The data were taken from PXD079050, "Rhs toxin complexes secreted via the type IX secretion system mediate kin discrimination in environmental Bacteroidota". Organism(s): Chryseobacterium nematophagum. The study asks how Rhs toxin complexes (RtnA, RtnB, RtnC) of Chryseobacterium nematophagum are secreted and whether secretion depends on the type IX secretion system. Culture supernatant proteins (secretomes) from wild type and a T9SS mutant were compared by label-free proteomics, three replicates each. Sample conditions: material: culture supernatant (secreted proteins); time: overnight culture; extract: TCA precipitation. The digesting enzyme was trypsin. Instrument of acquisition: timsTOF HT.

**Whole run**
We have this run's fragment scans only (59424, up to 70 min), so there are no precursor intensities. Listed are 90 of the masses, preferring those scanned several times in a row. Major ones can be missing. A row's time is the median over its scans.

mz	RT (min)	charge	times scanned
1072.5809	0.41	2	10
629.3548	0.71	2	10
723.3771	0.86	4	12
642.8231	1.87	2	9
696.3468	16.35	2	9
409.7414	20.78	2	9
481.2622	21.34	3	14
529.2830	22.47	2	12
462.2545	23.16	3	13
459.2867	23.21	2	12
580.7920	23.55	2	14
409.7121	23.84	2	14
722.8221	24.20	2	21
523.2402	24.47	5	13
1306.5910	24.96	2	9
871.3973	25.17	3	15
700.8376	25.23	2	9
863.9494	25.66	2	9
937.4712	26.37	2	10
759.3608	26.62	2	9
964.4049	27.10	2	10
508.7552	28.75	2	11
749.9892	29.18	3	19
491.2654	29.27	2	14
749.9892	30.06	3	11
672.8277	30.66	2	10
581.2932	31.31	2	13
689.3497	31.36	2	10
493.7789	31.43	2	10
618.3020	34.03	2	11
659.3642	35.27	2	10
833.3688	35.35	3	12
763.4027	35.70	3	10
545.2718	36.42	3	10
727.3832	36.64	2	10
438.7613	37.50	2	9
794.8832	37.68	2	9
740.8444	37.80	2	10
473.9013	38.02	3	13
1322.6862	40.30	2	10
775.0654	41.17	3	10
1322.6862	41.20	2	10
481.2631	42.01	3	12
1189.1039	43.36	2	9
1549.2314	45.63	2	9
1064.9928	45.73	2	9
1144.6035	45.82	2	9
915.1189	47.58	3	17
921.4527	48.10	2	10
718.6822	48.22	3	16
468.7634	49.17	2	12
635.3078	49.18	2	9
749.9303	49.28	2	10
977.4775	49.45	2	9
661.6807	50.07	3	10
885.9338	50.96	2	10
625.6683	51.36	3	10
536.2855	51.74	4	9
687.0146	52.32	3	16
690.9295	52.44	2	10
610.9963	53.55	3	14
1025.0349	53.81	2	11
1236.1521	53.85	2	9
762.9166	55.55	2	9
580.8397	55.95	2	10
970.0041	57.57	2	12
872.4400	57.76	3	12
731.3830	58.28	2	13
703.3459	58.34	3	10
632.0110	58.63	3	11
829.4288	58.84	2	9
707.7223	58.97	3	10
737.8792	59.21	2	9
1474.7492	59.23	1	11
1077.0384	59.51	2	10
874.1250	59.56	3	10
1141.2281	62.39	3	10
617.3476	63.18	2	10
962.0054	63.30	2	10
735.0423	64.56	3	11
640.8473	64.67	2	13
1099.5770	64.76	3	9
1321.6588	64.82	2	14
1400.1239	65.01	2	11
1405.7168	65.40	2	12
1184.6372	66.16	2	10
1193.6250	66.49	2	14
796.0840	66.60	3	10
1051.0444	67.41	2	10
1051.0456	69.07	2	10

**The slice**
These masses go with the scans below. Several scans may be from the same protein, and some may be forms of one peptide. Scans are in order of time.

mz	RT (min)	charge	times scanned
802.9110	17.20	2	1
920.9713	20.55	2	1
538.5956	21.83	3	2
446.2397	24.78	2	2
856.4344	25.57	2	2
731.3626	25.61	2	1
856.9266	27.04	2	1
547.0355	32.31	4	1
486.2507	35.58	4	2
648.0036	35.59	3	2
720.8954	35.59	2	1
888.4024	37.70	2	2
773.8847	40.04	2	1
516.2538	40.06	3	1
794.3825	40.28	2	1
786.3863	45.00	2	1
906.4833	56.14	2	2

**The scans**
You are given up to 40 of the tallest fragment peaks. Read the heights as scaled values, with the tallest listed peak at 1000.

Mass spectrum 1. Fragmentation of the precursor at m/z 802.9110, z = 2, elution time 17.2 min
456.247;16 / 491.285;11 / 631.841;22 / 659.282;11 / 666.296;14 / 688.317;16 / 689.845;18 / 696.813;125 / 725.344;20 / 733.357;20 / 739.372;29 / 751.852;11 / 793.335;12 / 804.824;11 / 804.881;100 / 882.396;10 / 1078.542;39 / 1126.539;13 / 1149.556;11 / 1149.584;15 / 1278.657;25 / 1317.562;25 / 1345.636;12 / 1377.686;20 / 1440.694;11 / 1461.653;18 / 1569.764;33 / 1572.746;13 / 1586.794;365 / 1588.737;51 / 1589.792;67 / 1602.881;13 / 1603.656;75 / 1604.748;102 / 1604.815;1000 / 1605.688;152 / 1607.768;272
Possible peptides: {"QVDIATDNKEESKK": "90%"}
Protein: Lipoprotein (D1632_08580, A0A3M7LA63)
Peak identities: 456.25 b4, 491.29 y4, 631.84 y11 2+, 725.34 b7-H2O, 1078.54 y9, 1149.58 y10, 1377.69 y12, 1440.69 b13-H2O, 1604.82 prec

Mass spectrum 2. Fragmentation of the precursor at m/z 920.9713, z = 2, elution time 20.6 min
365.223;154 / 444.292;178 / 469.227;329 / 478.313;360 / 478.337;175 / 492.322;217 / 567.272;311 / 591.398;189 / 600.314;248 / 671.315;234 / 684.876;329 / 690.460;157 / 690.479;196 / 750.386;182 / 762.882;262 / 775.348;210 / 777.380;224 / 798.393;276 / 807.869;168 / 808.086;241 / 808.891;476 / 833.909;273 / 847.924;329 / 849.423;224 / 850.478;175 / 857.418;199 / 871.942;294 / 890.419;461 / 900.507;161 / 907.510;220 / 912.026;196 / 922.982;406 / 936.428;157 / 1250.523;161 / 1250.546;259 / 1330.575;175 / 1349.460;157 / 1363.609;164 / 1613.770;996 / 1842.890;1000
Possible peptides: {"VKHIIVC(+57.02)GHYNC(+57.02)GGVK": "99%"}
Protein: Carbonic anhydrase (D1631_01990, A0A3M7LFR2)
Peak identities: 365.22 b3, 478.31 b4, 591.40 b5, 690.46 b6, 798.39 b14 2+, 847.92 b15 2+, 907.51 b8, 1250.55 y11, 1363.61 y12, 1613.77 y14

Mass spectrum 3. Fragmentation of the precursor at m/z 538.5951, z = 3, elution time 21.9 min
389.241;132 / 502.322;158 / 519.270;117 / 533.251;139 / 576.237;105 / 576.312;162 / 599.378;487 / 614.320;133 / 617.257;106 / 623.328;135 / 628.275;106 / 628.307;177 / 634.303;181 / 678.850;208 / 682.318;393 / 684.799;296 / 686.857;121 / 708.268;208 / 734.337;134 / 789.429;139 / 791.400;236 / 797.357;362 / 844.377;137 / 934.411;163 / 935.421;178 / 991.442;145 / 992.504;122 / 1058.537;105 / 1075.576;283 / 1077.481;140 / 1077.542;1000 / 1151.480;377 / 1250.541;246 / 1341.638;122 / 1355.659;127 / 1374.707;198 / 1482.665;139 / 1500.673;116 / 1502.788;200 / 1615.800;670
Relative to scan 2, the neutral mass is about 227.16 Da lighter. Shared peaks include scan 2's y11. Shifted by that mass, divided by the ion's charge: that scan's b14 2+ to 684.80 (b12 2+ here), b15 2+ to 734.34 (b13 2+ here).
Possible peptides: {"HIIVC(+57.02)GHYNC(+57.02)GGVK": "99%"}
Protein: Carbonic anhydrase (D1631_01990, A0A3M7LFR2)
Peak identities: 576.24 y10 2+, 617.26 y11-NH3 2+, 623.33 b5, 634.30 y6, 682.32 y12 2+, 684.80 b12 2+, 734.34 b13 2+, 797.36 y7, 934.41 y8, 935.42 y8 iso1, 991.44 y9, 1077.48 b9-NH3, 1151.48 y10, 1250.54 y11

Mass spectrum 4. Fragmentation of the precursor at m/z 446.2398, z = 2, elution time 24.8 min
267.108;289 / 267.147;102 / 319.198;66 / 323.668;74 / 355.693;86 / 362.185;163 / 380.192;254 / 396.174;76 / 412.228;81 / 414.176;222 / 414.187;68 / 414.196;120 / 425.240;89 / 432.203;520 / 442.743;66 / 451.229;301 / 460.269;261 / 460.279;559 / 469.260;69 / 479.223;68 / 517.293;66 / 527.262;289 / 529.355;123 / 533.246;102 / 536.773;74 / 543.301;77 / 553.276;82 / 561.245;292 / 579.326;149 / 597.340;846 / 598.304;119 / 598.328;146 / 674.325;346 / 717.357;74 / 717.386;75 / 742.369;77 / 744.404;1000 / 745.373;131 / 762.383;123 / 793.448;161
Possible peptides: {"FFHELAK": "99%"}
Protein: Carbonic anhydrase (D1631_01990, A0A3M7LFR2)
Peak identities: 267.11 HE internal, 267.15 a2, 362.19 HEL-H2O internal, 380.19 HEL internal, 414.18 FHE internal, 414.20 b3-H2O, 432.20 b3, 451.23 HELA internal, 460.28 y4, 527.26 FHEL internal, 561.25 b4, 579.33 y5-H2O, 597.34 y5, 674.33 b5, 744.40 y6, 745.37 b6

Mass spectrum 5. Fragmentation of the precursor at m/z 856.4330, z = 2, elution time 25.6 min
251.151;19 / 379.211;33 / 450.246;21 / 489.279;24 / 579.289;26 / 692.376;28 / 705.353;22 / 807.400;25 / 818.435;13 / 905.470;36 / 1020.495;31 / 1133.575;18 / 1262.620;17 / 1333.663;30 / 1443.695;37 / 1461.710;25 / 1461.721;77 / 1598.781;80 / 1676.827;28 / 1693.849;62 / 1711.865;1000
Possible peptides: {"LHQAELDSITDEGKR": "99%"}
Protein: Carbonic anhydrase (D1631_01990, A0A3M7LFR2)
Peak identities: 251.15 b2, 379.21 b3, 450.25 b4, 489.28 y4, 579.29 b5, 692.38 b6, 705.35 y6, 807.40 b7, 818.44 y7, 905.47 y8, 1020.50 y9, 1133.58 y10, 1262.62 y11, 1333.66 y12, 1461.72 y13, 1598.78 y14, 1711.87 prec

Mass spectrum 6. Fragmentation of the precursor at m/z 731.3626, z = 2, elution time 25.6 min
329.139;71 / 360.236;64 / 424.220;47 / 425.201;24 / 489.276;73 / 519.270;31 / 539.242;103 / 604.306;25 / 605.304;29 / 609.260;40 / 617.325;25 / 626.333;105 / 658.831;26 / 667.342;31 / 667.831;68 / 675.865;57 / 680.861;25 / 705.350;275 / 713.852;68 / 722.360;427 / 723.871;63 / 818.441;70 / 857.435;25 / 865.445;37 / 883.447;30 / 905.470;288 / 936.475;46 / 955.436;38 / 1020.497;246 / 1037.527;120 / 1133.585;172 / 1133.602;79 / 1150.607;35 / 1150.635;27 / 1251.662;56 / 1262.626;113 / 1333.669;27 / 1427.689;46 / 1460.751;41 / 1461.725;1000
Relative to scan 5, this peptide measures about 250.14 Da lighter. Shared peaks include scan 5's y4, y6, y7, y8, y9, y10, y11 and y12. Moved by the same mass: that scan's b5 to 329.14 (b3 here).
Possible peptides: {"QAELDSITDEGKR": "99%"}
Protein: Carbonic anhydrase (D1631_01990, A0A3M7LFR2)
Peak identities: 329.14 b3, 360.24 y3, 424.22 b4-H2O, 425.20 b4-NH3, 489.28 y4, 539.24 b5-H2O, 604.31 y5, 658.83 y12-NH3 2+, 667.34 y12 2+, 705.35 y6, 722.36 prec-H2O 2+, 818.44 y7, 905.47 y8, 955.44 b9-H2O, 1020.50 y9, 1133.59 y10, 1262.63 y11, 1333.67 y12, 1461.73 prec

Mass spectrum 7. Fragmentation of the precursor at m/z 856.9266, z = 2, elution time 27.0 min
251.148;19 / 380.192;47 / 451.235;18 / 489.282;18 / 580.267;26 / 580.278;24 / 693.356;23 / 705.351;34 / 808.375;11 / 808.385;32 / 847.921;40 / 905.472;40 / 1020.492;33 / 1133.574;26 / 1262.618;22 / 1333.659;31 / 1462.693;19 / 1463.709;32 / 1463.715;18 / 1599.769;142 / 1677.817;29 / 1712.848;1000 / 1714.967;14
Compared with scan 5, the neutral mass is about 0.99 Da heavier. Recurring here: scan 5's b2, y4, y6, y8, y9, y10, y11 and y12. Moved by the same mass: that scan's b3 to 380.19, b4 to 451.24, b5 to 580.28, b6 to 693.36, b7 to 808.39.
Possible peptides: {"LHQ(+0.98)AELDSITDEGKR": "99%"}
Protein: Carbonic anhydrase (D1631_01990, A0A3M7LFR2)
Peak identities: 251.15 b2, 380.19 b3, 451.24 b4, 489.28 y4, 580.28 b5, 693.36 b6, 705.35 y6, 808.39 b7, 847.92 prec-H2O 2+, 905.47 y8, 1020.49 y9, 1133.57 y10, 1262.62 y11, 1333.66 y12, 1462.69 y13, 1463.71 y13 iso1, 1599.77 y14, 1712.85 prec

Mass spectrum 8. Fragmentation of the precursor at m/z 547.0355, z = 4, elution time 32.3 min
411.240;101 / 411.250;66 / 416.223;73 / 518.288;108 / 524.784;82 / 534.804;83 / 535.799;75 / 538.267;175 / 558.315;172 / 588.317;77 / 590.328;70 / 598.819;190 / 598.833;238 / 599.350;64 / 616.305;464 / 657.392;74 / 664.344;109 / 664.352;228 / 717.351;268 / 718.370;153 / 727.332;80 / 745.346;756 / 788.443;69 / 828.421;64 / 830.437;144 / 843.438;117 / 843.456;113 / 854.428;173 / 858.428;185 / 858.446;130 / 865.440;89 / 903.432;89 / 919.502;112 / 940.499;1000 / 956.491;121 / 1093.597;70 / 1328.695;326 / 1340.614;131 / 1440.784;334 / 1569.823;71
Possible peptides: {"SRATAEELMGAKPGEVFVHR": "99%"}
Protein: Carbonic anhydrase (D1631_01990, A0A3M7LFR2)
Peak identities: 411.25 y3, 416.22 b4, 534.80 y9 2+, 558.32 y4, 590.33 y11-NH3 2+, 598.83 y11 2+, 616.31 b6, 657.39 y5, 664.35 y12 2+, 717.35 a7, 727.33 b7-H2O, 745.35 b7, 830.44 a8, 843.46 y7, 858.43 b8, 940.50 y8, 1440.78 y13, 1569.82 y14

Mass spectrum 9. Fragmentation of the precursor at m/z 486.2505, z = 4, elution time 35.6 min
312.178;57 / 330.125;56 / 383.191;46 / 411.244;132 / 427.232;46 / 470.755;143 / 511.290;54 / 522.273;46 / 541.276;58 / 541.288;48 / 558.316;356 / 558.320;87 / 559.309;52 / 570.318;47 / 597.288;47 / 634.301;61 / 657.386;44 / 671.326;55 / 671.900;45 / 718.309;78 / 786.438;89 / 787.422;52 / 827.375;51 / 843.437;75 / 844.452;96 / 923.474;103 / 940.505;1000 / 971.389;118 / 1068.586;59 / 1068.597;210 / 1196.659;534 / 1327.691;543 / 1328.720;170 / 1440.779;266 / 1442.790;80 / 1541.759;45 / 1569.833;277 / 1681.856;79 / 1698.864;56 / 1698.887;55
Against scan 8, the neutral mass is about 243.14 Da lighter. Recurring here: scan 8's y3, y4, y5, y7, y8, y13 and y14.
Possible peptides: {"ATAEELMGAKPGEVFVHR": "99%"}
Protein: Carbonic anhydrase (D1631_01990, A0A3M7LFR2)
Peak identities: 312.18 y2, 383.19 PGEV internal, 411.24 y3, 470.76 y8 2+, 541.28 b11-H2O 2+, 541.29 y4-NH3, 558.32 y4, 570.32 y10 2+, 597.29 b6-H2O, 634.30 b13-H2O 2+, 657.39 y5, 786.44 y6, 843.44 y7, 923.47 y8-NH3, 940.51 y8, 1068.60 y9, 1196.66 y11, 1327.69 y12, 1440.78 y13, 1569.83 y14, 1681.86 y15-NH3, 1698.86 y15

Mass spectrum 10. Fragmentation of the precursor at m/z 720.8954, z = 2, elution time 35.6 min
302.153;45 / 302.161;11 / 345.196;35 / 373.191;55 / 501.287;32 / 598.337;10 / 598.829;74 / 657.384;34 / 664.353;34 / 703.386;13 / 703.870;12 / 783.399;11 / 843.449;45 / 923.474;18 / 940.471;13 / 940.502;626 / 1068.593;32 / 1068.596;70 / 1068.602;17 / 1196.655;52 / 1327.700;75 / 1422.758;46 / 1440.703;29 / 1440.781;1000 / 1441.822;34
Against scan 9, the neutral mass is about 501.20 Da lighter. Shared peaks include that scan's y5, y7, y8, y9, y11 and y12.
Possible peptides: {"LMGAKPGEVFVHR": "99%"}
Protein: Carbonic anhydrase (D1631_01990, A0A3M7LFR2)
Peak identities: 302.15 b3, 345.20 a4, 373.19 b4, 501.29 b5, 598.34 b6, 598.83 y11 2+, 657.38 y5, 664.35 y12 2+, 843.45 y7, 923.47 y8-NH3, 940.50 y8, 1068.60 y9, 1196.66 y11, 1327.70 y12, 1440.78 prec

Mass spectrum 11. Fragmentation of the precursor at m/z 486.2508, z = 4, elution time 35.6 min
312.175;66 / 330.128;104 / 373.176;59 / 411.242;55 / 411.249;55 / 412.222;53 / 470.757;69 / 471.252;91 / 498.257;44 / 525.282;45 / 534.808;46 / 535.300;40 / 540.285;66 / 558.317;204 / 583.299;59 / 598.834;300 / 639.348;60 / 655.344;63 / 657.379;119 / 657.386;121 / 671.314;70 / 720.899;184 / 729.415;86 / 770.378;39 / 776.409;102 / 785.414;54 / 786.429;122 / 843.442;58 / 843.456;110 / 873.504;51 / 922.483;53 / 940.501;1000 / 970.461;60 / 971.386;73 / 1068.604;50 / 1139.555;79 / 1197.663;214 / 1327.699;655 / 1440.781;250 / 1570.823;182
The same precursor as scan 9 and at about the same time. Recurring here: scan 9's y5, y6, y7, y8, y8 2+, y9, y12 and y13.
Possible peptides: {"ATAEELMGAKPGEVFVHR": "99%"}
Protein: Carbonic anhydrase (D1631_01990, A0A3M7LFR2)
Peak identities: 312.18 y2, 330.13 AEE internal, 373.18 b4, 411.25 y3, 412.22 KPGE internal, 470.76 y8 2+, 534.81 y9 2+, 558.32 y4, 598.83 y11 2+, 655.34 y12-H2O 2+, 657.39 y5, 720.90 y13 2+, 776.41 y14-H2O 2+, 785.41 y14 2+, 786.43 y6, 843.44 y7, 922.48 y8-H2O, 940.50 y8, 1068.60 y9, 1139.56 b12-NH3, 1327.70 y12, 1440.78 y13

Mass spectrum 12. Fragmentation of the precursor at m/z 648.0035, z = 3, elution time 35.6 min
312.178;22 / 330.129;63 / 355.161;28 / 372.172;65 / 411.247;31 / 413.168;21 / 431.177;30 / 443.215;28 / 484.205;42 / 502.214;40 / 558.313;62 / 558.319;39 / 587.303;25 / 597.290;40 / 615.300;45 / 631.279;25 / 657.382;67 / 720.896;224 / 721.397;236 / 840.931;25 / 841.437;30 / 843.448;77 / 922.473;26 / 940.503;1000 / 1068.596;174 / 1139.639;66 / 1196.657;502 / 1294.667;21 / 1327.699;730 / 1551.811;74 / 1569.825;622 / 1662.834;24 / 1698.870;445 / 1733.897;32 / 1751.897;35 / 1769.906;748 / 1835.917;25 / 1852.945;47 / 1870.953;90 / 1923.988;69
The same neutral mass as scan 11, in a different charge state and at about the same time. Recurring here: that scan's y3, y4, y5, y7, y8, y9, y12 and y13 2+.
Possible peptides: {"ATAEELMGAKPGEVFVHR": "99%"}
Protein: Carbonic anhydrase (D1631_01990, A0A3M7LFR2)
Peak identities: 312.18 y2, 330.13 AEE internal, 355.16 b4-H2O, 411.25 y3, 431.18 TAEE internal, 443.22 AEEL internal, 484.21 b5-H2O, 502.21 b5, 558.31 y4, 587.30 a6, 597.29 b6-H2O, 615.30 b6, 657.38 y5, 720.90 y13 2+, 721.40 y13 2+ iso1, 840.93 y15-H2O 2+, 841.44 y15-H2O 2+ iso1, 843.45 y7, 940.50 y8, 1068.60 y9, 1139.64 y10, 1196.66 y11, 1327.70 y12, 1551.81 y14-H2O, 1569.83 y14, 1698.87 y15, 1751.90 y16-H2O, 1769.91 y16, 1852.95 y17-H2O, 1870.95 y17

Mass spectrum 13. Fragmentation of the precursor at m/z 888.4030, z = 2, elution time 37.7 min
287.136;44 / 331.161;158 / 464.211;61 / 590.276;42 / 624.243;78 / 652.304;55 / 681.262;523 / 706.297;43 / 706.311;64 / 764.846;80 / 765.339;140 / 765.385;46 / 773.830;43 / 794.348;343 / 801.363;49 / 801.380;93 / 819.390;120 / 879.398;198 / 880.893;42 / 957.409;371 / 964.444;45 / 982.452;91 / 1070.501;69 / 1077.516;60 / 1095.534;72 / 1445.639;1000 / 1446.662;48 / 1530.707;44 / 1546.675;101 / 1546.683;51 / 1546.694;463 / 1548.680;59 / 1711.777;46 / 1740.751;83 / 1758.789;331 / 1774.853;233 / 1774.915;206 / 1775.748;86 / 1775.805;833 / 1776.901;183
Possible peptides: {"TQTPDYLYIGC(+57.02)SDSR": "99%"}
Protein: Carbonic anhydrase (D1631_01990, A0A3M7LFR2)
Peak identities: 331.16 b3, 464.21 y4, 624.24 y5, 681.26 y6, 706.30 b6, 764.85 y13-H2O 2+, 765.34 y13-NH3 2+, 765.39 PDYLYI internal, 794.35 y7, 801.38 b7-H2O, 819.39 b7, 879.40 prec-H2O 2+, 957.41 y8, 964.44 b8-H2O, 982.45 b8, 1070.50 y9, 1077.52 b9-H2O, 1095.53 b9, 1445.64 y12, 1546.68 y13

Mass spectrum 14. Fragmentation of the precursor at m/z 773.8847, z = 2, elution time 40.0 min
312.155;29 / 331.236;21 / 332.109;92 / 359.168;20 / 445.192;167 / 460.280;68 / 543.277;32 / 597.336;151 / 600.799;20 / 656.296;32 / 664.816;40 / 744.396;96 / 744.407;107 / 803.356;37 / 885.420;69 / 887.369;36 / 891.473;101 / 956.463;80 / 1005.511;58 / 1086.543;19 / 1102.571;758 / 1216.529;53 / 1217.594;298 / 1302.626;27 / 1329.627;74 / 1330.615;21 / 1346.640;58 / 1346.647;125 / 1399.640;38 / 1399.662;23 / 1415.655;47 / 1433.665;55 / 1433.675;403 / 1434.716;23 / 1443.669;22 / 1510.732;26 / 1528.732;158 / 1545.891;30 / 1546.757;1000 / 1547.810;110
Against scan 4, the neutral mass is about 655.29 Da heavier. Recurring here: scan 4's y4, y5 and y6. Moved by the same mass: that scan's b4 to 1216.53 (b10 here), b5 to 1329.63 (b11 here).
Possible peptides: {"ISEDPNFFHELAK": "99%"}
Protein: Carbonic anhydrase (D1631_01990, A0A3M7LFR2)
Peak identities: 312.16 b3-H2O, 331.24 y3, 332.11 SED internal, 445.19 b4, 460.28 y4, 543.28 y9-NH3 2+, 597.34 y5, 600.80 y10-NH3 2+, 656.30 b6, 664.82 y11-H2O 2+, 744.41 y6, 803.36 b7, 891.47 y7, 1005.51 y8, 1102.57 y9, 1216.53 b10, 1217.59 y10, 1329.63 b11, 1346.64 y11, 1415.66 y12-H2O, 1433.67 y12, 1546.76 prec

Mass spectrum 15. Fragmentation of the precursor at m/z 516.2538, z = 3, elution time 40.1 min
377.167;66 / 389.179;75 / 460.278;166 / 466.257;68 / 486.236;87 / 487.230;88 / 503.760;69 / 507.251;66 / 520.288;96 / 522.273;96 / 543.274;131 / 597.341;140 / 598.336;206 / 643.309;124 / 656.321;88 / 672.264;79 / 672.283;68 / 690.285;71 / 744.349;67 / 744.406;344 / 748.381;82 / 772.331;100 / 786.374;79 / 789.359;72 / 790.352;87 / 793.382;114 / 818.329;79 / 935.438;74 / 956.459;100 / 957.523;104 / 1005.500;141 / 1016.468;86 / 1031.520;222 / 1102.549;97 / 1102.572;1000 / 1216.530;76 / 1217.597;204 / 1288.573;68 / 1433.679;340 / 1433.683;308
Same neutral mass as scan 14, at another charge and at about the same time. The peaks in common include that scan's b10, y4, y5, y6, y9, y10 and y12.
Possible peptides: {"ISEDPNFFHELAK": "99%"}
Protein: Carbonic anhydrase (D1631_01990, A0A3M7LFR2)
Peak identities: 460.28 y4, 543.27 y9-NH3 2+, 597.34 y5, 744.41 y6, 1102.57 y9, 1216.53 b10, 1217.60 y10, 1433.68 y12

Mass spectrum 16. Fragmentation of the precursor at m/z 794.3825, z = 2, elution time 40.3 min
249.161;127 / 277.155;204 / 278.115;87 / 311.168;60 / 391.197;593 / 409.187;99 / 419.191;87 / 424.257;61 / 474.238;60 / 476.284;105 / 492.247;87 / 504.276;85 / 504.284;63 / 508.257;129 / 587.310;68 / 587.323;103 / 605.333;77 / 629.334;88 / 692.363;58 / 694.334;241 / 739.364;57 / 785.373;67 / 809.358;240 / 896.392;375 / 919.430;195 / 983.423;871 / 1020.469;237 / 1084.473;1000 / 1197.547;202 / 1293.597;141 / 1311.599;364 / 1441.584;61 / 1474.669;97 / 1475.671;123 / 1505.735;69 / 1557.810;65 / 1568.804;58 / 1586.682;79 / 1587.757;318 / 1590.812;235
Possible peptides: {"IYNLTSSDWVM(+15.99)SR": "99%"}
Protein: Carbonic anhydrase (D1631_01990, A0A3M7LFR2)
Peak identities: 249.16 a2, 277.16 b2, 278.12 YN internal, 391.20 b3, 409.19 y3, 476.28 a4, 492.25 YNLT internal, 504.28 b4, 508.26 y4, 587.32 b5-H2O, 605.33 b5, 692.36 b6, 694.33 y5, 785.37 prec-H2O 2+, 809.36 y6, 896.39 y7, 919.43 y8-CH4SO, 983.42 y8, 1020.47 y9-CH4SO, 1084.47 y9, 1197.55 y10, 1293.60 y11-H2O, 1311.60 y11, 1474.67 y12, 1475.67 y12 iso1, 1587.76 prec

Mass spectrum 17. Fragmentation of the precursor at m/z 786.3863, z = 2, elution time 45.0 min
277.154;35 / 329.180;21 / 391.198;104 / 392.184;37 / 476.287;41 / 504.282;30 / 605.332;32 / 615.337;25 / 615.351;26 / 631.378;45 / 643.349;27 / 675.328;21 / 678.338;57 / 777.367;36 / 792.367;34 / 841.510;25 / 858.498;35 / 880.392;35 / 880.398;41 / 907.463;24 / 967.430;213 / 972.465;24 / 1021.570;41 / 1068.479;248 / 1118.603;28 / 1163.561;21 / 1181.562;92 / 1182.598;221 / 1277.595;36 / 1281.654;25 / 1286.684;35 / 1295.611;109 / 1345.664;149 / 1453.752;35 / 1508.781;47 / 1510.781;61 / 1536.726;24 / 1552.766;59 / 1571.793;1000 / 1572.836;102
Relative to scan 16, the neutral mass is about 15.99 Da lighter. Recurring here: that scan's b2, b3, b4 and b5. Moved by the same mass: scan 16's y5 to 678.34, y7 to 880.40, y8 to 967.43, y9 to 1068.48, y10 to 1181.56.
Possible peptides: {"IYNLTSSDWVMSR": "99%"}
Protein: Carbonic anhydrase (D1631_01990, A0A3M7LFR2)
Peak identities: 277.15 b2, 329.18 NLT internal, 391.20 b3, 476.29 a4, 504.28 b4, 605.33 b5, 675.33 b6-NH3, 678.34 y5, 880.40 y7, 967.43 y8, 1068.48 y9, 1163.56 y10-H2O, 1181.56 y10, 1277.60 y11-H2O, 1295.61 y11

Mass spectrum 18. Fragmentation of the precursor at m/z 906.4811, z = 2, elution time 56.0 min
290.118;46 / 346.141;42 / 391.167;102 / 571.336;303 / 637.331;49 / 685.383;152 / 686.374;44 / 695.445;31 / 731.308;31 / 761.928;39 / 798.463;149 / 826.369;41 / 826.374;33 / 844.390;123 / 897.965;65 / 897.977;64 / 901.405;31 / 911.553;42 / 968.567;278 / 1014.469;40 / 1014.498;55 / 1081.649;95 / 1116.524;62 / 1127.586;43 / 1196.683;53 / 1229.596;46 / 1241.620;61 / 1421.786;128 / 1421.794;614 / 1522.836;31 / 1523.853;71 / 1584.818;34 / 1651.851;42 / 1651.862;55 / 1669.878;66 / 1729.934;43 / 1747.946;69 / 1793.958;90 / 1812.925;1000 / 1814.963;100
Possible peptides: {"AAM(+15.99)TPQDLGLLNPWLR": "99%"}
Protein: Carbonic anhydrase (D1631_01990, A0A3M7LFR2)
Peak identities: 290.12 b3, 391.17 b4, 571.34 y4, 685.38 y5, 731.31 b7, 761.93 y13 2+, 798.46 y6, 826.37 b8-H2O, 844.39 b8, 897.97 prec-NH3 2+, 901.41 b9, 911.55 y7, 968.57 y8, 1014.50 b10, 1081.65 y9, 1127.59 b11, 1196.68 y10, 1241.62 b12, 1421.79 y12, 1522.84 y13, 1651.86 y14-H2O, 1669.88 y14

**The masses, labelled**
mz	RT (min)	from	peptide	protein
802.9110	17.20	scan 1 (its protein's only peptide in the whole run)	QVDIATDNKEESKK	Lipoprotein (A0A3M7LA63) (rests on one peptide)
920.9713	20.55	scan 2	VKHIIVC(+57.02)GHYNC(+57.02)GGVK	Carbonic anhydrase (A0A3M7LFR2)
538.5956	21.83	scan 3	HIIVC(+57.02)GHYNC(+57.02)GGVK	Carbonic anhydrase (A0A3M7LFR2)
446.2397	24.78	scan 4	FFHELAK	Carbonic anhydrase (A0A3M7LFR2)
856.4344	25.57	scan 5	LHQAELDSITDEGKR	Carbonic anhydrase (A0A3M7LFR2)
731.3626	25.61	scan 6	QAELDSITDEGKR	Carbonic anhydrase (A0A3M7LFR2)
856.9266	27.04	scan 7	LHQ(+0.98)AELDSITDEGKR	Carbonic anhydrase (A0A3M7LFR2)
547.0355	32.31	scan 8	SRATAEELMGAKPGEVFVHR	Carbonic anhydrase (A0A3M7LFR2)
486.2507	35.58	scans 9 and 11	ATAEELMGAKPGEVFVHR	Carbonic anhydrase (A0A3M7LFR2)
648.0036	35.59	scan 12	ATAEELMGAKPGEVFVHR	Carbonic anhydrase (A0A3M7LFR2)
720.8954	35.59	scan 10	LMGAKPGEVFVHR	Carbonic anhydrase (A0A3M7LFR2)
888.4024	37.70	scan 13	TQTPDYLYIGC(+57.02)SDSR	Carbonic anhydrase (A0A3M7LFR2)
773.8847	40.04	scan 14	ISEDPNFFHELAK	Carbonic anhydrase (A0A3M7LFR2)
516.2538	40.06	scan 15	ISEDPNFFHELAK	Carbonic anhydrase (A0A3M7LFR2)
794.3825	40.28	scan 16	IYNLTSSDWVM(+15.99)SR	Carbonic anhydrase (A0A3M7LFR2)
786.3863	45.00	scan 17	IYNLTSSDWVMSR	Carbonic anhydrase (A0A3M7LFR2)
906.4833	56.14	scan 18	AAM(+15.99)TPQDLGLLNPWLR	Carbonic anhydrase (A0A3M7LFR2)

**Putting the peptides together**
- Scans 2, 3, 4, 5, 6, 7, 8, 9, 10, 11, 12, 13, 14, 15, 16, 17 and 18: 12 peptides of Carbonic anhydrase (D1631_01990, A0A3M7LFR2). These scans cover residues 20-65, 91-122, 130-144 and 207-219 of its 222 residues.